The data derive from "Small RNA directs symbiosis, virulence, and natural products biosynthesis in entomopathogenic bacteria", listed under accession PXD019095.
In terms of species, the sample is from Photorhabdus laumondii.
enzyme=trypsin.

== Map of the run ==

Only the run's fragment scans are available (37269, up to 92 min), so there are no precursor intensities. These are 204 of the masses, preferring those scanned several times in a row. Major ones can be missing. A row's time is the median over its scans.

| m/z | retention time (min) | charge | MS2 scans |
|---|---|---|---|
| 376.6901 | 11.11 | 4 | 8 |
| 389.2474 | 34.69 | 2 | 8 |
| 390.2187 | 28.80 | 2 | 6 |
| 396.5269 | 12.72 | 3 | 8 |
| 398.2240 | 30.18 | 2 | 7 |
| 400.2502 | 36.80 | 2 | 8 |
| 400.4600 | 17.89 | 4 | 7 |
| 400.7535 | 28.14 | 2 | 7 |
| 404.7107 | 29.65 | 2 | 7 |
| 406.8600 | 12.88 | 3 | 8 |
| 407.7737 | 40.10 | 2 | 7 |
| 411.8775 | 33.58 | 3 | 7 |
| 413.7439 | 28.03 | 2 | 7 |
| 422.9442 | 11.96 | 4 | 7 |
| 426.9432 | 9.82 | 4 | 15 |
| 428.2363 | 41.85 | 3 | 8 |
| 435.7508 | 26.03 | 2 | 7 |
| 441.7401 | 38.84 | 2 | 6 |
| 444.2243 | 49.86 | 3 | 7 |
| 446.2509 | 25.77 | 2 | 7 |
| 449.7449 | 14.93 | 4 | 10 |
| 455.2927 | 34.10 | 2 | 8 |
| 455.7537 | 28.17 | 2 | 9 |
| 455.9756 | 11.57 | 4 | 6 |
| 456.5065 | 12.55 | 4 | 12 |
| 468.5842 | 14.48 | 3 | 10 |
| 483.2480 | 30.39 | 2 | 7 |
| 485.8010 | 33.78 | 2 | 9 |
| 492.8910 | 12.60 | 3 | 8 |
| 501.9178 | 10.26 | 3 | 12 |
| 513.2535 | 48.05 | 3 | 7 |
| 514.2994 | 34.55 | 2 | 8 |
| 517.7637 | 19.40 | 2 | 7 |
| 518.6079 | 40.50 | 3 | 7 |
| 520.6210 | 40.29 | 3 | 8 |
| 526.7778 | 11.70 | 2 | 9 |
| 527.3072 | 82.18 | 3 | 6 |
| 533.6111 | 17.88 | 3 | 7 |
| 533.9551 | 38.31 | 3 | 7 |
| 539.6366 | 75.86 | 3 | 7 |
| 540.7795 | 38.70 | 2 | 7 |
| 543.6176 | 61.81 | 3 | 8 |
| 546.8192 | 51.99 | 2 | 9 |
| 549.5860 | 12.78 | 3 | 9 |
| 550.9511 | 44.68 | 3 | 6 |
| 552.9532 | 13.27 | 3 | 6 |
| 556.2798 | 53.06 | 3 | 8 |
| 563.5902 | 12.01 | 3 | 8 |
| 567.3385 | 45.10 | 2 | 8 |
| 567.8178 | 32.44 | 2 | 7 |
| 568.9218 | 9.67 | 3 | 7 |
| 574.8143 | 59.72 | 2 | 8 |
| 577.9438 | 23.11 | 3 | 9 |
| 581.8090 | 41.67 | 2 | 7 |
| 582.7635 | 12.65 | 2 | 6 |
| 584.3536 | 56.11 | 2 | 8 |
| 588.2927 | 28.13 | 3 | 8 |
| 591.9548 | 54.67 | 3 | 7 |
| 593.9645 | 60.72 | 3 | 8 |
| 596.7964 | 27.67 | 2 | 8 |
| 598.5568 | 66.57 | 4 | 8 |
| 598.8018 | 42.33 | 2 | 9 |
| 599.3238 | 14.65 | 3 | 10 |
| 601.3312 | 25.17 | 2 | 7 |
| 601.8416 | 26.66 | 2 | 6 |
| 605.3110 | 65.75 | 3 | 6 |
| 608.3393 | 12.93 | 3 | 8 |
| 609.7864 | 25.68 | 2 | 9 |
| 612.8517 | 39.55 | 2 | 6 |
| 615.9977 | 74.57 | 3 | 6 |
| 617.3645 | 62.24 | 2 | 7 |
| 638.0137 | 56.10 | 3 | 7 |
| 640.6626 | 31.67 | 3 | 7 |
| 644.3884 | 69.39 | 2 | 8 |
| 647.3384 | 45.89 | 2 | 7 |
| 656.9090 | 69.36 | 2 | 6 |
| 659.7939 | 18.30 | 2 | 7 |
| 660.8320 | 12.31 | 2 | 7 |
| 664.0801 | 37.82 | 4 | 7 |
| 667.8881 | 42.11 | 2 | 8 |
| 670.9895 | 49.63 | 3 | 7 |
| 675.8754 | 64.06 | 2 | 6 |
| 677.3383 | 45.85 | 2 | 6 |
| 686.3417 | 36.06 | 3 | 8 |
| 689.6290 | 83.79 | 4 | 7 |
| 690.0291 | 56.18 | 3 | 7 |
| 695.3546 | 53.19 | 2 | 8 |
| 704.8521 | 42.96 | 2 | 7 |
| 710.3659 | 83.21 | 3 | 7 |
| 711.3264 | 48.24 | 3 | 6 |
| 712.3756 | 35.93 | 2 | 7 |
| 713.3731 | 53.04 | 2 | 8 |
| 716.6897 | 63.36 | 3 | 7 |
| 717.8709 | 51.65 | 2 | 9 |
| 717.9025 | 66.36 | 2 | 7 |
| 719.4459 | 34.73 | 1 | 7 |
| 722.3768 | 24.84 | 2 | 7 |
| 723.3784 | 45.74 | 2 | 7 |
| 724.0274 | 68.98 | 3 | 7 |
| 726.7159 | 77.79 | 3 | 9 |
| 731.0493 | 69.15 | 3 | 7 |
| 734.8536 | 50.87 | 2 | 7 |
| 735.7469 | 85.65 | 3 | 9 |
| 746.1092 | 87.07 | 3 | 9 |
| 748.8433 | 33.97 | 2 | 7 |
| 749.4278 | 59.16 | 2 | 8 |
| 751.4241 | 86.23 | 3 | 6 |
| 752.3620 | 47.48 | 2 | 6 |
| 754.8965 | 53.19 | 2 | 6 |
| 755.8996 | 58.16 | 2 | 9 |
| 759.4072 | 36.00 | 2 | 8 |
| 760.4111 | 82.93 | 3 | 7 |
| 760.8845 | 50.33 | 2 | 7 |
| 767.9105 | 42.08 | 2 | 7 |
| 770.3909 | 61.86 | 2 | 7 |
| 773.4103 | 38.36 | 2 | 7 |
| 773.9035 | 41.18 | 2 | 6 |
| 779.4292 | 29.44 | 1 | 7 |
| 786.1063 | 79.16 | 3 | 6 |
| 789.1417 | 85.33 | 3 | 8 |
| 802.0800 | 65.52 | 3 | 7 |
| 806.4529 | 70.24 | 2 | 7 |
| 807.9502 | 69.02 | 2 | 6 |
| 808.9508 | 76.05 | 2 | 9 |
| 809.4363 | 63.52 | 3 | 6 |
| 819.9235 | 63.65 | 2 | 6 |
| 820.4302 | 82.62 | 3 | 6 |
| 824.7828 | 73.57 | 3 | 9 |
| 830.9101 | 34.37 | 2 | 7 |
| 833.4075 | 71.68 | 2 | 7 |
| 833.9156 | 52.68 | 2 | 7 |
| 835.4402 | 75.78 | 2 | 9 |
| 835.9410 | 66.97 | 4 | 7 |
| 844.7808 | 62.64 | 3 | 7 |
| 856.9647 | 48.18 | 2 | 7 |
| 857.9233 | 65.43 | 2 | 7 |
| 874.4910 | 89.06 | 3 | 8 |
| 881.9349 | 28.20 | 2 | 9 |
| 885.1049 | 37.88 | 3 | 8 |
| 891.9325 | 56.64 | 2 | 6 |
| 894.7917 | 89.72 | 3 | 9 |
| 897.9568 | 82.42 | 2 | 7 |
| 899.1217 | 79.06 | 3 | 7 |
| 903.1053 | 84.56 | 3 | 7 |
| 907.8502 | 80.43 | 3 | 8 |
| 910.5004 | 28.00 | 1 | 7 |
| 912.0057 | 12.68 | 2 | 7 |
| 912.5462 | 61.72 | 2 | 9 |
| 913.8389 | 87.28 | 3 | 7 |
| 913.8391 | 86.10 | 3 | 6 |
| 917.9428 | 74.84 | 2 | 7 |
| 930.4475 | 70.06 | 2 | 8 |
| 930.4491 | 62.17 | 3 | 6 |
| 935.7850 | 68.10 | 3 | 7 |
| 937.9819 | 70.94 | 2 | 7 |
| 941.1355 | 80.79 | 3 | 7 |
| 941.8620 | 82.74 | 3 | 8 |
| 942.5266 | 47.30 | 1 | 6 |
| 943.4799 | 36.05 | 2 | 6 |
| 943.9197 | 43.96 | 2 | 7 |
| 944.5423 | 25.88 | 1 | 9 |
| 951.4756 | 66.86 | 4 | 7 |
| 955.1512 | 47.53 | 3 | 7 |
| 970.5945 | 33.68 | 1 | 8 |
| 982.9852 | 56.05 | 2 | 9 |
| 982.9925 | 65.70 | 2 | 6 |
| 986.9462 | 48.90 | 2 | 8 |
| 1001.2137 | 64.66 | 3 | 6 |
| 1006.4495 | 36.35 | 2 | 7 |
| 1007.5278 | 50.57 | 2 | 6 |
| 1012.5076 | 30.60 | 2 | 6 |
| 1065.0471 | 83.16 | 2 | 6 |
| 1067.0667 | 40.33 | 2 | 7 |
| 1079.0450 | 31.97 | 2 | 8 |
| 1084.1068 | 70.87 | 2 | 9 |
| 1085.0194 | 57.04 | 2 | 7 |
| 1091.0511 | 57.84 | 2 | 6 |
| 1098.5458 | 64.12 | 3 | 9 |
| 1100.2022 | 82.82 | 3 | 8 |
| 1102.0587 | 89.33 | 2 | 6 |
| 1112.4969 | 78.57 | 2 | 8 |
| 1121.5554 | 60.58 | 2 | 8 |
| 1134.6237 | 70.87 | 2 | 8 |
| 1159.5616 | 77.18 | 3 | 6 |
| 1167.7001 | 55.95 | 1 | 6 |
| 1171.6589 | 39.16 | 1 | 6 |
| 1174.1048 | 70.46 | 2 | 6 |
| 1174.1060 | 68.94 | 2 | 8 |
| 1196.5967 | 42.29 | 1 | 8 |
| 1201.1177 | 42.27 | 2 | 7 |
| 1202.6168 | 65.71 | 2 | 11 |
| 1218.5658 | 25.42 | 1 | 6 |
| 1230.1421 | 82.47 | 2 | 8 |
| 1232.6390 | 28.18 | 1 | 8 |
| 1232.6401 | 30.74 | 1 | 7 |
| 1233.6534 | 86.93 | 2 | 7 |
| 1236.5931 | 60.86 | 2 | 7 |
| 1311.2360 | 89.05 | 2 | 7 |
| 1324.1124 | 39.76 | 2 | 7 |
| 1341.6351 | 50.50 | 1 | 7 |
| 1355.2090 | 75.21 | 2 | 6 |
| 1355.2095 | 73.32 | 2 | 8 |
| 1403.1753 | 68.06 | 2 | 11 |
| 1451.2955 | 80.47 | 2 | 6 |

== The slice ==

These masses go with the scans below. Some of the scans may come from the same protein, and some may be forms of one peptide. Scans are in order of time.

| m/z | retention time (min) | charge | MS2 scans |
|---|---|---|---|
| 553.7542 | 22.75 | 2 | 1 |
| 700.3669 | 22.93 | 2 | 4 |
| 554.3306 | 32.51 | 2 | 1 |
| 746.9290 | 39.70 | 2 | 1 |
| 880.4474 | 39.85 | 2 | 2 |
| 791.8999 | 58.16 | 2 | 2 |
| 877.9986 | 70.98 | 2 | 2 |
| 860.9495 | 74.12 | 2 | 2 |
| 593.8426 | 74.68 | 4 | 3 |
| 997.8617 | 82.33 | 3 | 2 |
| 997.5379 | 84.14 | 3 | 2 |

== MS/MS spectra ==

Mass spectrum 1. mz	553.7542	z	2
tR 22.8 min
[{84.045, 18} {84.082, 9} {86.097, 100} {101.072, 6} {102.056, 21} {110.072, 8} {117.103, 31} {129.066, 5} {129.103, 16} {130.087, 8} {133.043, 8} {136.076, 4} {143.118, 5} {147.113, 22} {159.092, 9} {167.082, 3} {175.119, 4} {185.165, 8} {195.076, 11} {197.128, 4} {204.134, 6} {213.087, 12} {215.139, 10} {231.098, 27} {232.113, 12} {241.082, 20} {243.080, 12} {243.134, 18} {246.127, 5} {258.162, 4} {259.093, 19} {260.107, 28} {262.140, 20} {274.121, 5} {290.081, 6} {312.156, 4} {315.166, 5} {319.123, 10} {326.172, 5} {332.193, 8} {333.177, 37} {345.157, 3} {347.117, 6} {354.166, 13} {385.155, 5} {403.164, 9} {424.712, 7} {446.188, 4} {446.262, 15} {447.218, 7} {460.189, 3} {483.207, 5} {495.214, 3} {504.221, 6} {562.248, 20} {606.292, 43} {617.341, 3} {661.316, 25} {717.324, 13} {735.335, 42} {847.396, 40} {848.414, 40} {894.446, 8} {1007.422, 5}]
Candidate: EELEC[Carbamidomethyl]IADK
Confidence: confident, 99%
Source protein: Co-chaperone protein HscB (hscB, Q7N227)
Marked peaks: {"y1": 147.113, "y2": 262.140, "y3": 333.177, "y4": 446.262, "y5": 606.292, "y6": 735.335, "y7": 848.414, "y7(2+)": 424.712, "b2": 259.093, "y1-H2O": 129.103, "y1-NH3": 130.087, "y3-H2O": 315.166, "y6-H2O": 717.324, "b2-H2O": 241.082, "b3-H2O": 354.166, "b4-H2O": 483.207, "a1": 102.056, "a2": 231.098, "internal EL-CO": 215.139, "internal EL": 243.134, "internal C[Carbamidomethyl]I-CO": 246.127, "internal C[Carbamidomethyl]I": 274.121, "internal EC[Carbamidomethyl]": 290.081, "internal C[Carbamidomethyl]IA": 345.157, "internal LEC[Carbamidomethyl]-H2O": 385.155, "internal LEC[Carbamidomethyl]": 403.164, "internal C[Carbamidomethyl]IAD": 460.189, "immonium E-H2O": 84.045, "immonium K-NH3": 84.082, "immonium L/I": 86.097, "immonium C(cam)": 133.043}

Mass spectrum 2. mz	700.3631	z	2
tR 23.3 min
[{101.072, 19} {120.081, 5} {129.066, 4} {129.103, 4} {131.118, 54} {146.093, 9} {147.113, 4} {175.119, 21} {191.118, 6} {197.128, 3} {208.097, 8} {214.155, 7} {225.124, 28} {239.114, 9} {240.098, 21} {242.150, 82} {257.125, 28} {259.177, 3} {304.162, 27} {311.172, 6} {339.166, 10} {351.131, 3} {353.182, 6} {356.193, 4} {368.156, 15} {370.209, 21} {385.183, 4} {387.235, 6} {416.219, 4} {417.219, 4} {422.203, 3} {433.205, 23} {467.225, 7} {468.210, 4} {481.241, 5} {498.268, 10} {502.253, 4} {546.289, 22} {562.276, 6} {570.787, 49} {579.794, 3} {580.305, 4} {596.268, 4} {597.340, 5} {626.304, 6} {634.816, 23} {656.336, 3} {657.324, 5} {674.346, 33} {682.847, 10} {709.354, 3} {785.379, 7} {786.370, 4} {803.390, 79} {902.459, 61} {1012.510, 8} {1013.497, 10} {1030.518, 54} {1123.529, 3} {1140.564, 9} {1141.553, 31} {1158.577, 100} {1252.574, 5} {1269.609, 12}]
Candidate: LQQQVEQLEER
Confidence: confident, 99%
Source protein: Co-chaperone protein HscB (hscB, Q7N227)
Marked peaks: {"y1": 175.119, "y2": 304.162, "y3": 433.205, "y4": 546.289, "y5": 674.346, "y6": 803.390, "y7": 902.459, "y8": 1030.518, "y9": 1158.577, "y9(2+)": 579.794, "b2": 242.150, "b3": 370.209, "b4": 498.268, "b5": 597.340, "y5-H2O": 656.336, "y5-NH3": 657.324, "y6-H2O": 785.379, "y6-NH3": 786.370, "y8-H2O": 1012.510, "y8-NH3": 1013.497, "y9-H2O": 1140.564, "y9-NH3": 1141.553, "y9-H2O(2+)": 570.787, "y10-NH3": 1269.609, "y10-H2O(2+)": 634.816, "b2-NH3": 225.124, "b3-NH3": 353.182, "b4-NH3": 481.241, "b5-NH3": 580.305, "b6-NH3": 709.354, "a2": 214.155, "internal QQ": 257.125, "internal QQV": 356.193, "internal QQQ": 385.183, "immonium Q": 101.072}

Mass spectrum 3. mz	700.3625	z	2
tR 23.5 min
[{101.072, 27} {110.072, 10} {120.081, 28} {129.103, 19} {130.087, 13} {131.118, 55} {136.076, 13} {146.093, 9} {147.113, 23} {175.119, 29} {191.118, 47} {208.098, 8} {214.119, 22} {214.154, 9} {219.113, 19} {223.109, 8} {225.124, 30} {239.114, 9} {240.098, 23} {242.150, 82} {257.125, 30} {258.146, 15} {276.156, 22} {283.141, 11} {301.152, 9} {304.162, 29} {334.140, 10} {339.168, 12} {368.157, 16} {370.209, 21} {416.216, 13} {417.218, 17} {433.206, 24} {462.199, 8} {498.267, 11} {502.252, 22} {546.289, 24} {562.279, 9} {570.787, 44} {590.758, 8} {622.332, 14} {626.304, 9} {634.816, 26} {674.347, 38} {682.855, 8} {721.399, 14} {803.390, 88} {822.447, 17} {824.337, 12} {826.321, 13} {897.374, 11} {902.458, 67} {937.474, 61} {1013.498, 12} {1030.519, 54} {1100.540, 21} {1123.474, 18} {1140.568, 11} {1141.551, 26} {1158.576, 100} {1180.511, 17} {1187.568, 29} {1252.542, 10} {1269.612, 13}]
The same precursor as scan 2 and at about the same time. The peaks in common include scan 2's y2, y3, y4, y5, y6, y7, y8 and y9.
Candidate: LQQQVEQLEER
Confidence: confident, 99%
Source protein: Co-chaperone protein HscB (hscB, Q7N227)
Marked peaks: {"y1": 175.119, "y2": 304.162, "y3": 433.206, "y4": 546.289, "y5": 674.347, "y6": 803.390, "y7": 902.458, "y8": 1030.519, "y9": 1158.576, "b2": 242.150, "b3": 370.209, "b4": 498.267, "y8-NH3": 1013.498, "y9-H2O": 1140.568, "y9-NH3": 1141.551, "y9-H2O(2+)": 570.787, "y10-NH3": 1269.612, "y10-H2O(2+)": 634.816, "b2-NH3": 225.124, "a2": 214.154, "internal QQ": 257.125, "immonium Q": 101.072}

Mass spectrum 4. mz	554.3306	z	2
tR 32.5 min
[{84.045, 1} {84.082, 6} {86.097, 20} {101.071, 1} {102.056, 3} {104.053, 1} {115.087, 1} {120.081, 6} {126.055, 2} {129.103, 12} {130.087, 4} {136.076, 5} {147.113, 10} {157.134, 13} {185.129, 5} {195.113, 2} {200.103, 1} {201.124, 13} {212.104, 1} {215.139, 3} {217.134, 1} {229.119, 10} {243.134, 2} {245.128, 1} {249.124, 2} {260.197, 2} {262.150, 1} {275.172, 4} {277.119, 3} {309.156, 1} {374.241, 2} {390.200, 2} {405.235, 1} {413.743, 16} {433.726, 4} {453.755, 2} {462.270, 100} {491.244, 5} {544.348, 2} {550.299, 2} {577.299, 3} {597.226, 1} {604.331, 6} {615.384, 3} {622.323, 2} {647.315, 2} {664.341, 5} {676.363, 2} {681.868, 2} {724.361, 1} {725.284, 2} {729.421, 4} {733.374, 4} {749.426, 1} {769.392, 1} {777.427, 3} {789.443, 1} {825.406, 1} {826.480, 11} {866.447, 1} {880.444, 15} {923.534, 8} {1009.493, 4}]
Candidate: ALPPNAGINLK
Confidence: confident, 99%
Source protein: Fimbrial protein (GPY51_08595, A0A6L9JL89)
Marked peaks: {"y1": 147.113, "y2": 260.197, "y3": 374.241, "y5": 544.348, "y6": 615.384, "y7": 729.421, "y8": 826.480, "y8(2+)": 413.743, "y9": 923.534, "y9(2+)": 462.270, "b2": 185.129, "y1-H2O": 129.103, "y1-NH3": 130.087, "y8-NH3(2+)": 405.235, "y9-NH3(2+)": 453.755, "a2": 157.134, "internal PP": 195.113, "internal PN": 212.104, "internal PPN": 309.156, "internal PPNAGI": 550.299, "immonium K-NH3": 84.082, "immonium L/I": 86.097}
Further peaks fit a co-eluting peptide: VEFEITDGAK (2+), giving b2 229.119, y3 275.172, y4 390.200, y5 491.244, y6 604.331, y7 733.374, y8 880.444, y9 1009.493

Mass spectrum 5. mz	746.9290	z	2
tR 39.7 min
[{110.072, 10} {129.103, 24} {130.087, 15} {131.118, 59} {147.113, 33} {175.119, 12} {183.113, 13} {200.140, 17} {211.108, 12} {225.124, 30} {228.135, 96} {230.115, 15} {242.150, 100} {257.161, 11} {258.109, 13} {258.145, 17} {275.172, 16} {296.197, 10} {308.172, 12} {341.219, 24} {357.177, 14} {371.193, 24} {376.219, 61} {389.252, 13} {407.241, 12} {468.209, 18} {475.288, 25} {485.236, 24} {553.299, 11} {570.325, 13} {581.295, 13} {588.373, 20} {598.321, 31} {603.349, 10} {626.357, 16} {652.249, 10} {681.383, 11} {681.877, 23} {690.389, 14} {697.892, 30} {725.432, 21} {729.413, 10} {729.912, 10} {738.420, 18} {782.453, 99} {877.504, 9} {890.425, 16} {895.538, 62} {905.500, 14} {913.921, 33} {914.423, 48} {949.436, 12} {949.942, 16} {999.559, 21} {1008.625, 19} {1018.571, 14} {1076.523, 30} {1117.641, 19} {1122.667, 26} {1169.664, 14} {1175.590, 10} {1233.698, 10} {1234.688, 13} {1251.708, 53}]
Candidate: LQENLIGHLVTQK
Confidence: confident, 99%
Source protein: Protein Syd (syd, P60155)
Marked peaks: {"y1": 147.113, "y2": 275.172, "y3": 376.219, "y4": 475.288, "y5": 588.373, "y6": 725.432, "y7": 782.453, "y8": 895.538, "y9": 1008.625, "y10": 1122.667, "y11": 1251.708, "y11(2+)": 626.357, "y12(2+)": 690.389, "b2": 242.150, "b3": 371.193, "b4": 485.236, "b5": 598.321, "b9": 1018.571, "b10": 1117.641, "y1-H2O": 129.103, "y1-NH3": 130.087, "y2-H2O": 257.161, "y2-NH3": 258.145, "y11-H2O": 1233.698, "y11-NH3": 1234.688, "y12-H2O(2+)": 681.383, "y12-NH3(2+)": 681.877, "b2-NH3": 225.124, "b4-NH3": 468.209, "b5-NH3": 581.295, "a5": 570.325, "precursor-NH3(2+)": 738.420, "internal NL-CO": 200.140, "internal NL": 228.135, "internal TQ": 230.115, "internal QE": 258.109, "internal IGH": 308.172, "internal NLI": 341.219, "internal ENL": 357.177, "internal GHLV": 407.241, "immonium H": 110.072}

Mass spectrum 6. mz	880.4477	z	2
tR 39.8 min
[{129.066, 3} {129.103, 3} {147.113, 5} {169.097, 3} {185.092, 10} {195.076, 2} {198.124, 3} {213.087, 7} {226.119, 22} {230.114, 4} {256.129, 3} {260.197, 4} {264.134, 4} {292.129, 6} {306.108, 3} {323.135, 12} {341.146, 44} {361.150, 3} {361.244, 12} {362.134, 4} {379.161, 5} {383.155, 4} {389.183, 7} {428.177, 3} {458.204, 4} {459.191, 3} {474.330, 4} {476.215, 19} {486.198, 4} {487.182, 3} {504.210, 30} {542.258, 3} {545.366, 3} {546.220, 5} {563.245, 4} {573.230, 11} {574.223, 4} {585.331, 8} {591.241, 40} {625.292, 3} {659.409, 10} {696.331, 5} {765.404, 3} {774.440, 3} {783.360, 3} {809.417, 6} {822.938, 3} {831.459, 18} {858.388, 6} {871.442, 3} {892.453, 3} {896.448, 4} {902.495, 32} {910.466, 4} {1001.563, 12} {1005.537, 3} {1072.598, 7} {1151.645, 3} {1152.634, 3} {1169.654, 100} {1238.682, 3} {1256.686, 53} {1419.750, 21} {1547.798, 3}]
Candidate: DPQYSPAVAGDNAITLK
Confidence: confident, 99%
Source protein: Fimbrial protein (GPY51_08595, A0A6L9JL89)
Marked peaks: {"y1": 147.113, "y2": 260.197, "y3": 361.244, "y4": 474.330, "y5": 545.366, "y6": 659.409, "y7": 774.440, "y8": 831.459, "y9": 902.495, "y10": 1001.563, "y11": 1072.598, "y12": 1169.654, "y12(2+)": 585.331, "y13": 1256.686, "y14": 1419.750, "y15": 1547.798, "y16(2+)": 822.938, "b2": 213.087, "b3": 341.146, "b4": 504.210, "b5": 591.241, "y1-H2O": 129.103, "y12-H2O": 1151.645, "y12-NH3": 1152.634, "y13-H2O": 1238.682, "y15-H2O(2+)": 765.404, "b2-H2O": 195.076, "b3-H2O": 323.135, "b4-H2O": 486.198, "b4-NH3": 487.182, "b5-H2O": 573.230, "a2": 185.092, "a4": 476.215, "a5": 563.245, "precursor-H2O(2+)": 871.442, "internal AG": 129.066, "internal PA": 169.097, "internal PQ-CO": 198.124, "internal PQ": 226.119, "internal SPA": 256.129, "internal QY-CO": 264.134, "internal QY": 292.129, "internal QYS-H2O": 361.150, "internal QYS": 379.161, "internal PQY": 389.183}

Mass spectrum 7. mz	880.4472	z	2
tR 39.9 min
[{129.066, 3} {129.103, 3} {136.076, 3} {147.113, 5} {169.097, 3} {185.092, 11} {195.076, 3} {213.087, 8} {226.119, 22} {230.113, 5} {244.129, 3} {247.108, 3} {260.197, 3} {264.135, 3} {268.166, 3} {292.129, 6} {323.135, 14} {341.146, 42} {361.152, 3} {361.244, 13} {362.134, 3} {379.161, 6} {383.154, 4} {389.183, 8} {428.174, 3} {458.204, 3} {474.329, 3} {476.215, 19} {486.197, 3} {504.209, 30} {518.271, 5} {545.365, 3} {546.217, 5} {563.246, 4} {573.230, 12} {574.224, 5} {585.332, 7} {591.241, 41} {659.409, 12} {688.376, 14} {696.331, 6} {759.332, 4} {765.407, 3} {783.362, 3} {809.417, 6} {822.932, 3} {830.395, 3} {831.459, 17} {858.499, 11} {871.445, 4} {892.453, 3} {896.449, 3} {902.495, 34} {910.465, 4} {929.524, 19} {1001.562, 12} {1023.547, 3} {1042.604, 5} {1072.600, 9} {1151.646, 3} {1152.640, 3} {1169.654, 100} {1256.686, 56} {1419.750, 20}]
The same precursor as scan 6 and at about the same time. Recurring here: scan 6's y9, y10, y11, y12, y12(2+), y13, y14 and y16(2+).
Candidate: DPQYSPAVAGDNAITLK
Confidence: confident, 99%
Source protein: Fimbrial protein (GPY51_08595, A0A6L9JL89)
Marked peaks: {"y1": 147.113, "y2": 260.197, "y3": 361.244, "y4": 474.329, "y5": 545.365, "y6": 659.409, "y8": 831.459, "y9": 902.495, "y10": 1001.562, "y11": 1072.600, "y12": 1169.654, "y12(2+)": 585.332, "y13": 1256.686, "y14": 1419.750, "y16(2+)": 822.932, "b2": 213.087, "b3": 341.146, "b4": 504.209, "b5": 591.241, "b7": 759.332, "y1-H2O": 129.103, "y12-H2O": 1151.646, "y15-H2O(2+)": 765.407, "b2-H2O": 195.076, "b3-H2O": 323.135, "b4-H2O": 486.197, "b5-H2O": 573.230, "a2": 185.092, "a4": 476.215, "a5": 563.246, "precursor-H2O(2+)": 871.445, "internal AG": 129.066, "internal PA": 169.097, "internal PQ": 226.119, "internal QY-CO": 264.135, "internal PAV": 268.166, "internal QY": 292.129, "internal QYS-H2O": 361.152, "internal QYS": 379.161, "internal PQY": 389.183, "immonium Y": 136.076, "b5-H2O iso1": 574.224, "y12-H2O iso1": 1152.640}
Further peaks fit a co-eluting peptide: ADISSDQIAGIGITNQR (2+), giving y4 518.271, y6 688.376, b8 830.395, y9 929.524, y10 1042.604

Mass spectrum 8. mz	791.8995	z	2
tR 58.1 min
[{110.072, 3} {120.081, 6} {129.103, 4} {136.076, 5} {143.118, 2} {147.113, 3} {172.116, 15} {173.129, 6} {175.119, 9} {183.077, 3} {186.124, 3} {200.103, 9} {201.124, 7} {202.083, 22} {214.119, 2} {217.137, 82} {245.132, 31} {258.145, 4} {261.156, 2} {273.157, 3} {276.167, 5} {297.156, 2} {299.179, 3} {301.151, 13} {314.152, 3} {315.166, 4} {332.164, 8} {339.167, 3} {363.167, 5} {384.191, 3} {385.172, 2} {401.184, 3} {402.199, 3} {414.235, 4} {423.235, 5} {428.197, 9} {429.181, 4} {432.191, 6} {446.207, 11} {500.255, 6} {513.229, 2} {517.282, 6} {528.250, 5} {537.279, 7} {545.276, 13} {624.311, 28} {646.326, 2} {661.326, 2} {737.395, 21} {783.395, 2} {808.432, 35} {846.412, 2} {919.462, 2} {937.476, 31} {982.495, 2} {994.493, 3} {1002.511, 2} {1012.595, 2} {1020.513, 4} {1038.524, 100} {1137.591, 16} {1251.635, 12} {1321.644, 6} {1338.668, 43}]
Candidate: MISNVTEALSNFTR
Confidence: confident, 99%
Source protein: Protein Syd (syd, P60155)
Marked peaks: {"y1": 175.119, "y2": 276.167, "y3": 423.235, "y4": 537.279, "y5": 624.311, "y6": 737.395, "y7": 808.432, "y8": 937.476, "y9": 1038.524, "y10": 1137.591, "y11": 1251.635, "y12": 1338.668, "b2": 245.132, "b3": 332.164, "b4": 446.207, "b5": 545.276, "b6": 646.326, "b8": 846.412, "y8-H2O": 919.462, "y9-H2O": 1020.513, "y12-NH3": 1321.644, "y12-NH3(2+)": 661.326, "b3-H2O": 314.152, "b4-H2O": 428.197, "b4-NH3": 429.181, "b5-NH3": 528.250, "a2": 217.137, "a5": 517.282, "internal IS-CO": 173.129, "internal NV-CO": 186.124, "internal IS": 201.124, "internal SN": 202.083, "internal NV": 214.119, "internal ISN-H2O": 297.156, "internal SNV": 301.151, "internal ISN": 315.166, "internal NFT": 363.167, "internal SNVT": 402.199, "internal ISNV": 414.235, "immonium F": 120.081}

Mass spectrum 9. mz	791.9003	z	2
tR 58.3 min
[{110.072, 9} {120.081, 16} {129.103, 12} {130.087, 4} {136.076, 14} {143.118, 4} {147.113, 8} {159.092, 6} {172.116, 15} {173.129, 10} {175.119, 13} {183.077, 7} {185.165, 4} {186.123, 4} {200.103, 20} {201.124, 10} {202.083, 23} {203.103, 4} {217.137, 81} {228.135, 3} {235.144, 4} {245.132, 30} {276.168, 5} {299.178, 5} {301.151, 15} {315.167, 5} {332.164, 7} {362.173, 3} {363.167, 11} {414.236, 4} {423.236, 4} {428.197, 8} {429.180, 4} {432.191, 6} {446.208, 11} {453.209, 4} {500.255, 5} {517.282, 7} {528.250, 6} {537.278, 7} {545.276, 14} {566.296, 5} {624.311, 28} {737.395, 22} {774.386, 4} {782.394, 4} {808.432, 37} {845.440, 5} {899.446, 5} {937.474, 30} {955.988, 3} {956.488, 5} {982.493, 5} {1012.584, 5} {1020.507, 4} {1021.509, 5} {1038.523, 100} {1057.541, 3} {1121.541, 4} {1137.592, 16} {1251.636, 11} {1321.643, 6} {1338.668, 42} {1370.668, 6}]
The same precursor as scan 8 and at about the same time. Recurring here: that scan's y5, y6, y7, y8, y9, y10, y11 and y12.
Candidate: MISNVTEALSNFTR
Confidence: confident, 99%
Source protein: Protein Syd (syd, P60155)
Marked peaks: {"y1": 175.119, "y2": 276.168, "y3": 423.236, "y4": 537.278, "y5": 624.311, "y6": 737.395, "y7": 808.432, "y8": 937.474, "y9": 1038.523, "y10": 1137.592, "y11": 1251.636, "y12": 1338.668, "b2": 245.132, "b3": 332.164, "b4": 446.208, "b5": 545.276, "y9-H2O": 1020.507, "y12-NH3": 1321.643, "b4-H2O": 428.197, "b4-NH3": 429.180, "b5-NH3": 528.250, "a2": 217.137, "a5": 517.282, "internal IS-CO": 173.129, "internal IS": 201.124, "internal SN": 202.083, "internal SNV": 301.151, "internal ISN": 315.167, "internal NFT": 363.167, "internal ISNV": 414.236, "immonium F": 120.081, "y9-H2O iso1": 1021.509}

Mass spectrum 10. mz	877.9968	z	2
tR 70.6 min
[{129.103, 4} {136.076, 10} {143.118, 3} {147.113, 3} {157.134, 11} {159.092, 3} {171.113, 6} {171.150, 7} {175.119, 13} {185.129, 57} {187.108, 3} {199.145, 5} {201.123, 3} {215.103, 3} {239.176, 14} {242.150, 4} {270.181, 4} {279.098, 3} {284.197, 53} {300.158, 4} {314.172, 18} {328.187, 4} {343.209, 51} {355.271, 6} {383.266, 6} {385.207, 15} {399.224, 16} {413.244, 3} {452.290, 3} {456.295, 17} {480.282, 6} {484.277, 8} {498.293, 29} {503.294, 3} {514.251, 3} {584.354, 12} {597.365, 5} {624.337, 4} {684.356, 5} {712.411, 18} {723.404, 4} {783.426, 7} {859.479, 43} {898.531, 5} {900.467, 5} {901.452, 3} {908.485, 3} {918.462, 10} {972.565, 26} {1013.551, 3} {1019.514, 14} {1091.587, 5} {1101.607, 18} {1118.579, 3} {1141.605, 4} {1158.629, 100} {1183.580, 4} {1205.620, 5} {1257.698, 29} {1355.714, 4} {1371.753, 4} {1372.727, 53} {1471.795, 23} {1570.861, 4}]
Candidate: IAVVNVGEIFQQLPAR at M+1
Confidence: probable, 90%
Source protein: Chaperone protein Skp (skp, Q7N8N8)
Marked peaks: {"y1": 175.119, "y3": 343.209, "y4": 456.295, "y5": 584.354, "y6": 712.411, "y7": 859.479, "y8": 972.565, "y9": 1101.607, "y10": 1158.629, "y11": 1257.698, "y12": 1371.753, "b2": 185.129, "b3": 284.197, "b4": 383.266, "y10-NH3": 1141.605, "b5-NH3": 480.282, "a2": 157.134, "a4": 355.271, "internal AV-CO": 143.118, "internal AV": 171.113, "internal VV-CO": 171.150, "internal VV": 199.145, "internal QL": 242.150, "internal AVV": 270.181, "internal GEI": 300.158, "internal VGEI": 399.224}

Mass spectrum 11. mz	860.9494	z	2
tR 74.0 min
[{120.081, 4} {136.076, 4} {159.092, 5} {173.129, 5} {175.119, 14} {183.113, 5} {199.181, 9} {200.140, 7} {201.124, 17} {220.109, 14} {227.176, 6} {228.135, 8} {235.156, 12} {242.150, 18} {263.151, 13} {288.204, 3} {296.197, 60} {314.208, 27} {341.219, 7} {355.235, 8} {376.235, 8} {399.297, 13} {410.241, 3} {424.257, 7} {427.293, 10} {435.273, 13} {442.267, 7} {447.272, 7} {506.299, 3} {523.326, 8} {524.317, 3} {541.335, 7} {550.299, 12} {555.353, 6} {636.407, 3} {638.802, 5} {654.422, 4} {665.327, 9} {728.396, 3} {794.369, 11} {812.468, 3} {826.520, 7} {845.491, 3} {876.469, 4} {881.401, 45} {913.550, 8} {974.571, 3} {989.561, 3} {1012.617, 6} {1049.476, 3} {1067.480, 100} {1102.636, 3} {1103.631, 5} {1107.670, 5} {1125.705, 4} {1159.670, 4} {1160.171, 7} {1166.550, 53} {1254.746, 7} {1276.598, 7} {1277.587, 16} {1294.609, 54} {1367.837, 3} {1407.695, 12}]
Candidate: LSLIQVWSEDDFIR
Confidence: confident, 99%
Source protein: Protein Syd (syd, P60155)
Marked peaks: {"y1": 175.119, "y2": 288.204, "y3": 435.273, "y4": 550.299, "y5": 665.327, "y6": 794.369, "y7": 881.401, "y8": 1067.480, "y9": 1166.550, "y10": 1294.609, "y11": 1407.695, "b2": 201.124, "b3": 314.208, "b4": 427.293, "b5": 555.353, "b6": 654.422, "y8-H2O": 1049.476, "y10-H2O": 1276.598, "y10-NH3": 1277.587, "y10-H2O(2+)": 638.802, "b2-H2O": 183.113, "b3-H2O": 296.197, "b6-H2O": 636.407, "a2": 173.129, "a4": 399.297, "internal LI-CO": 199.181, "internal QV-CO": 200.140, "internal LI": 227.176, "internal QV": 228.135, "internal IQ": 242.150, "internal IQV": 341.219, "internal LIQ": 355.235, "internal SLIQ": 442.267, "immonium F": 120.081, "immonium W": 159.092}

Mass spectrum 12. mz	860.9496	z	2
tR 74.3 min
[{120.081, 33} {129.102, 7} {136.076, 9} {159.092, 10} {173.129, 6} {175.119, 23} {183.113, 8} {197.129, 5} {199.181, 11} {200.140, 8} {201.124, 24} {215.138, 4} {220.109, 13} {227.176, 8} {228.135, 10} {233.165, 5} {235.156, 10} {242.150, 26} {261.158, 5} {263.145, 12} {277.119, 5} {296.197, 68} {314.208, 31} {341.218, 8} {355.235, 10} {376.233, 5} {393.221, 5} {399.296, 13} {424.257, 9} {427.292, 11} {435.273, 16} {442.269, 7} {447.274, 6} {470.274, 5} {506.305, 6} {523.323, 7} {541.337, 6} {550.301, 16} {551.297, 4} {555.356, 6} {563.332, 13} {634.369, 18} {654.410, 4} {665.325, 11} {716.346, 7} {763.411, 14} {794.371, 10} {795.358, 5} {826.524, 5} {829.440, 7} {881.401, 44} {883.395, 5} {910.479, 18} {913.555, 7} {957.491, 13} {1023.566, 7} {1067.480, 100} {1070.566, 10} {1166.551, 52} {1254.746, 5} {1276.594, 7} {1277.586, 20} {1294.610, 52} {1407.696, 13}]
Same precursor as scan 11 and at about the same time. The peaks in common include that scan's y4, y5, y6, y7, y8, y9, y10 and y11.
Candidate: LSLIQVWSEDDFIR
Confidence: confident, 99%
Source protein: Protein Syd (syd, P60155)
Marked peaks: {"y1": 175.119, "y3": 435.273, "y4": 550.301, "y5": 665.325, "y6": 794.371, "y7": 881.401, "y8": 1067.480, "y9": 1166.551, "y10": 1294.610, "y11": 1407.696, "b2": 201.124, "b3": 314.208, "b4": 427.292, "b5": 555.356, "y10-H2O": 1276.594, "y10-NH3": 1277.586, "b2-H2O": 183.113, "b3-H2O": 296.197, "a2": 173.129, "a4": 399.296, "internal LI-CO": 199.181, "internal QV-CO": 200.140, "internal LI": 227.176, "internal QV": 228.135, "internal FI-CO": 233.165, "internal IQ": 242.150, "internal FI": 261.158, "internal IQV": 341.218, "internal LIQ": 355.235, "internal SLIQ": 442.269, "immonium F": 120.081, "immonium W": 159.092, "y4 iso1": 551.297}

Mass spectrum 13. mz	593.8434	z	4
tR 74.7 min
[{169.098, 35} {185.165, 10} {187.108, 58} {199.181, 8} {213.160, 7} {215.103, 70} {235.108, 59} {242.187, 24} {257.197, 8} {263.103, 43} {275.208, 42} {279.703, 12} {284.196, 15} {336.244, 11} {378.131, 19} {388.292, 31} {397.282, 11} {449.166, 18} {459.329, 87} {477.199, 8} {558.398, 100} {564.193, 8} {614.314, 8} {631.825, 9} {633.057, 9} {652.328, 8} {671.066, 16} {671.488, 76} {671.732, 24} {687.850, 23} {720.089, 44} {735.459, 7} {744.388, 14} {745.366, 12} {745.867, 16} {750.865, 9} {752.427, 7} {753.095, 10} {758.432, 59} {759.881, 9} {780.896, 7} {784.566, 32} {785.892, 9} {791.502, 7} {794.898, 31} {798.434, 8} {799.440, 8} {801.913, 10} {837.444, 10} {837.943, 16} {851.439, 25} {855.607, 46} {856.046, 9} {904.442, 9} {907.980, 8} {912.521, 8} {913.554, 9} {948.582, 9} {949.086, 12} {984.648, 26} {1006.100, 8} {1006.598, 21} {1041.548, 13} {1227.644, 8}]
Candidate: unidentified

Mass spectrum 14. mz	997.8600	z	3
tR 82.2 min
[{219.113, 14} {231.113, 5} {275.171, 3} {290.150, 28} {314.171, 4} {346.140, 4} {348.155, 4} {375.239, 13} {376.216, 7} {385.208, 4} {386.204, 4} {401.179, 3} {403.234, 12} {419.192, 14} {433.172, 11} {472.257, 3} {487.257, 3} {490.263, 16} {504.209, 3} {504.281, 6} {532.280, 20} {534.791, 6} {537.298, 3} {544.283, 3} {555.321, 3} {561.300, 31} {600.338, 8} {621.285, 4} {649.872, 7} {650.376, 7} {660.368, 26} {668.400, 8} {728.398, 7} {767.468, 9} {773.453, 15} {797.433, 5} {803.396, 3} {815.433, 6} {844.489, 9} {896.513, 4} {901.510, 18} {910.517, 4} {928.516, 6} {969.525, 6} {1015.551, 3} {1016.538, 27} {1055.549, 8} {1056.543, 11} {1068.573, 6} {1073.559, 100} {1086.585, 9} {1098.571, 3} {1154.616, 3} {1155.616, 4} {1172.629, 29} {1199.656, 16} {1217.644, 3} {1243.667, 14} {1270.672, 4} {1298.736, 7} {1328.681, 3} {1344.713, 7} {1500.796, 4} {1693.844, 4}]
Candidate: FAAIEPVSLSALVSDFTAVGN[Deamidated]GAIVANTQK
Confidence: confident, 99%
Source protein: Fimbrial protein (GPY51_08595, A0A6L9JL89)
Marked peaks: {"y2": 275.171, "y3": 376.216, "y4": 490.263, "y5": 561.300, "y6": 660.368, "y7": 773.453, "y8": 844.489, "y9": 901.510, "y10": 1016.538, "y11": 1073.559, "y12": 1172.629, "y13": 1243.667, "y14": 1344.713, "y17": 1693.844, "b2": 219.113, "b3": 290.150, "b4": 403.234, "b5": 532.280, "b7": 728.398, "b8": 815.433, "b9": 928.516, "b10": 1015.551, "b11": 1086.585, "b13": 1298.736, "b15": 1500.796, "y4-H2O": 472.257, "y11-H2O": 1055.549, "y11-NH3": 1056.543, "y12-H2O": 1154.616, "b11-H2O": 1068.573, "a4": 375.239, "a5": 504.281, "internal AIE": 314.171, "internal AAIE": 385.208, "internal VANT": 386.204, "internal PVSLSA": 555.321, "y12-H2O iso1": 1155.616}

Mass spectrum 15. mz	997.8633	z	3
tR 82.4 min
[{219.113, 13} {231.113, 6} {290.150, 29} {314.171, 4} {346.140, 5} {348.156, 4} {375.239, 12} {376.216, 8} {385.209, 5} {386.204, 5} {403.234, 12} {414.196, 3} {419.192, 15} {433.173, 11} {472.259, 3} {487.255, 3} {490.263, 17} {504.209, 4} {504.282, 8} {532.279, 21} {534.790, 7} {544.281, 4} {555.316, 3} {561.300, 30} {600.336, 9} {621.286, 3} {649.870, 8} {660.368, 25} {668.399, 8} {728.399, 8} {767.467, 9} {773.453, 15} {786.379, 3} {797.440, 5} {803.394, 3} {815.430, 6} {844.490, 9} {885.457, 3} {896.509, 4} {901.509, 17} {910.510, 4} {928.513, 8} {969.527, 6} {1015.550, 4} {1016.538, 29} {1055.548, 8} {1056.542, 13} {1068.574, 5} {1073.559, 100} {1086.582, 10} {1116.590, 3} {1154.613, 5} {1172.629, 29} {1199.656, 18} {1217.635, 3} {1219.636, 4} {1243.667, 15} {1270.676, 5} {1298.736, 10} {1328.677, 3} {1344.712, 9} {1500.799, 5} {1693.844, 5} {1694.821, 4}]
The same precursor as scan 14 and at about the same time. Recurring here: scan 14's y8, y9, y10, y11, y12, y13, y14 and y17.
Candidate: FAAIEPVSLSALVSDFTAVGN[Deamidated]GAIVANTQK
Confidence: confident, 99%
Source protein: Fimbrial protein (GPY51_08595, A0A6L9JL89)
Marked peaks: {"y3": 376.216, "y4": 490.263, "y5": 561.300, "y6": 660.368, "y7": 773.453, "y8": 844.490, "y9": 901.509, "y10": 1016.538, "y11": 1073.559, "y12": 1172.629, "y13": 1243.667, "y14": 1344.712, "y17": 1693.844, "b2": 219.113, "b3": 290.150, "b4": 403.234, "b5": 532.279, "b7": 728.399, "b8": 815.430, "b9": 928.513, "b10": 1015.550, "b11": 1086.582, "b13": 1298.736, "b15": 1500.799, "y4-H2O": 472.259, "y11-H2O": 1055.548, "y11-NH3": 1056.542, "y12-H2O": 1154.613, "b9-H2O": 910.510, "b11-H2O": 1068.574, "a4": 375.239, "a5": 504.282, "internal AIE": 314.171, "internal AAIE": 385.209, "internal VANT": 386.204, "internal PVSLSA": 555.316, "y17 iso1": 1694.821}

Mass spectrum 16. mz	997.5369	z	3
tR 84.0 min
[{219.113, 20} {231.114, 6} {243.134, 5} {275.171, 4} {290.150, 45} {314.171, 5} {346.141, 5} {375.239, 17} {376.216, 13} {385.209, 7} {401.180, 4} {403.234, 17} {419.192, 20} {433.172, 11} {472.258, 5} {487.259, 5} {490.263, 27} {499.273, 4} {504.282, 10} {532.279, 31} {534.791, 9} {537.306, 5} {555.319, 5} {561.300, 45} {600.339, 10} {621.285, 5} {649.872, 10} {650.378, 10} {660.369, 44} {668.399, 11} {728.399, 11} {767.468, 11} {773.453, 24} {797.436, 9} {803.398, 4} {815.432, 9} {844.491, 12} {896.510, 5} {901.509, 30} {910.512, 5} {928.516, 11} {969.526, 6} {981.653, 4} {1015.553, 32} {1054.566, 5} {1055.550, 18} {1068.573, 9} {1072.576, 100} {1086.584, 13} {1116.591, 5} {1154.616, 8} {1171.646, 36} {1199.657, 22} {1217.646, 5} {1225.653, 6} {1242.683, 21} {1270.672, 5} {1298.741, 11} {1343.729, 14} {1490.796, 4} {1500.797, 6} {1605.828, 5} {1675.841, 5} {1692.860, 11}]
Against scan 14, the neutral mass is about 0.97 Da lighter. Shared peaks include that scan's y2, y3, y4, y5, y6, y7, y8 and y9. Shifted by that mass: scan 14's y11 to 1072.576, y12 to 1171.646, y13 to 1242.683, y14 to 1343.729, y17 to 1692.860.
Candidate: FAAIEPVSLSALVSDFTAVGNGAIVANTQK
Confidence: confident, 99%
Source protein: Fimbrial protein (GPY51_08595, A0A6L9JL89)
Marked peaks: {"y2": 275.171, "y3": 376.216, "y4": 490.263, "y5": 561.300, "y6": 660.369, "y7": 773.453, "y8": 844.491, "y9": 901.509, "y11": 1072.576, "y12": 1171.646, "y13": 1242.683, "y14": 1343.729, "y15": 1490.796, "y16": 1605.828, "y17": 1692.860, "b2": 219.113, "b3": 290.150, "b4": 403.234, "b5": 532.279, "b7": 728.399, "b8": 815.432, "b9": 928.516, "b10": 1015.553, "b11": 1086.584, "b13": 1298.741, "b15": 1500.797, "y4-H2O": 472.258, "y10-H2O(2+)": 499.273, "y11-H2O": 1054.566, "y11-NH3": 1055.550, "y12-NH3": 1154.616, "y13-NH3": 1225.653, "y17-NH3": 1675.841, "b9-H2O": 910.512, "b11-H2O": 1068.573, "a4": 375.239, "a5": 504.282, "internal IE": 243.134, "internal AIE": 314.171, "internal AAIE": 385.209, "internal PVSLSA": 555.319}

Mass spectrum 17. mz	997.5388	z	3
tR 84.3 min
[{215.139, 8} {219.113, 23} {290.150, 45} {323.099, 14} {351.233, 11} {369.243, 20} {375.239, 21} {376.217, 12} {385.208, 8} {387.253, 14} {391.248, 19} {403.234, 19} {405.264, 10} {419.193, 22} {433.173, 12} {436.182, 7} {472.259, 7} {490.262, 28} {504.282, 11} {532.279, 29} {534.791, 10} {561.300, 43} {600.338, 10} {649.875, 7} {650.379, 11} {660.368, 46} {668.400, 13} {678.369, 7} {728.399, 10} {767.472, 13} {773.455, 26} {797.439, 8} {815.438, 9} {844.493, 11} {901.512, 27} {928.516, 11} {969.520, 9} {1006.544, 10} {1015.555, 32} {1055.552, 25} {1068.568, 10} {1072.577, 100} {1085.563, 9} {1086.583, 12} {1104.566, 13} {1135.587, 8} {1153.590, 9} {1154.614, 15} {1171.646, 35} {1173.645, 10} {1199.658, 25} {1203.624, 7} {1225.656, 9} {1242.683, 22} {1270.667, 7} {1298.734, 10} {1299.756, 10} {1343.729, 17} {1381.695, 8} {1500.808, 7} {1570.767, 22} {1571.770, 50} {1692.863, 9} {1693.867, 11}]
The same precursor as scan 16 and at about the same time. The peaks in common include scan 16's y7, y8, y9, y11, y12, y13, y14 and y17.
Candidate: FAAIEPVSLSALVSDFTAVGNGAIVANTQK
Confidence: confident, 99%
Source protein: Fimbrial protein (GPY51_08595, A0A6L9JL89)
Marked peaks: {"y3": 376.217, "y4": 490.262, "y5": 561.300, "y6": 660.368, "y7": 773.455, "y8": 844.493, "y9": 901.512, "y11": 1072.577, "y12": 1171.646, "y13": 1242.683, "y14": 1343.729, "y17": 1692.863, "b2": 219.113, "b3": 290.150, "b4": 403.234, "b5": 532.279, "b7": 728.399, "b8": 815.438, "b9": 928.516, "b10": 1015.555, "b11": 1086.583, "b12": 1199.658, "b13": 1298.734, "b15": 1500.808, "y4-H2O": 472.259, "y11-NH3": 1055.552, "y12-NH3": 1154.614, "y13-NH3": 1225.656, "b11-H2O": 1068.568, "a4": 375.239, "a5": 504.282, "internal AAIE": 385.208, "b13 iso1": 1299.756, "y17 iso1": 1693.867}

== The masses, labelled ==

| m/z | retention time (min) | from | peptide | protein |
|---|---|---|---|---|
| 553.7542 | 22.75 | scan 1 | EELEC[Carbamidomethyl]IADK | hscB |
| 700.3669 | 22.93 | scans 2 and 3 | LQQQVEQLEER | hscB |
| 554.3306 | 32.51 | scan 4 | ALPPNAGINLK | Fimbrial protein (A0A6L9JL89) |
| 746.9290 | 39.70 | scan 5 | LQENLIGHLVTQK | syd |
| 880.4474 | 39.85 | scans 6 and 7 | DPQYSPAVAGDNAITLK | Fimbrial protein (A0A6L9JL89) |
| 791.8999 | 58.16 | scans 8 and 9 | MISNVTEALSNFTR | syd |
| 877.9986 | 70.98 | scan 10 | IAVVNVGEIFQQLPAR at M+1 | skp |
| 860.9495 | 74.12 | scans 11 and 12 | LSLIQVWSEDDFIR | syd |
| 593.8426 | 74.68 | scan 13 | unknown | - |
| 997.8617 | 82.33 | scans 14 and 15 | FAAIEPVSLSALVSDFTAVGN[Deamidated]GAIVANTQK | Fimbrial protein (A0A6L9JL89) |
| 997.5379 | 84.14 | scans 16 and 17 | FAAIEPVSLSALVSDFTAVGNGAIVANTQK | Fimbrial protein (A0A6L9JL89) |

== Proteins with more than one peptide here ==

- Scans 1, 2 and 3: 2 peptides of Co-chaperone protein HscB (hscB, Q7N227). These scans cover residues 100-108 and 158-168 of its 173 residues.
- Scans 4, 6, 7, 14, 15, 16 and 17: 3 peptides of Fimbrial protein (GPY51_08595, A0A6L9JL89). These scans cover residues 45-74 and 132-159 of its 186 residues.
- Scans 5, 8, 9, 11 and 12: 3 peptides of Protein Syd (syd, P60155). These scans cover residues 1-14 and 98-124 of its 184 residues.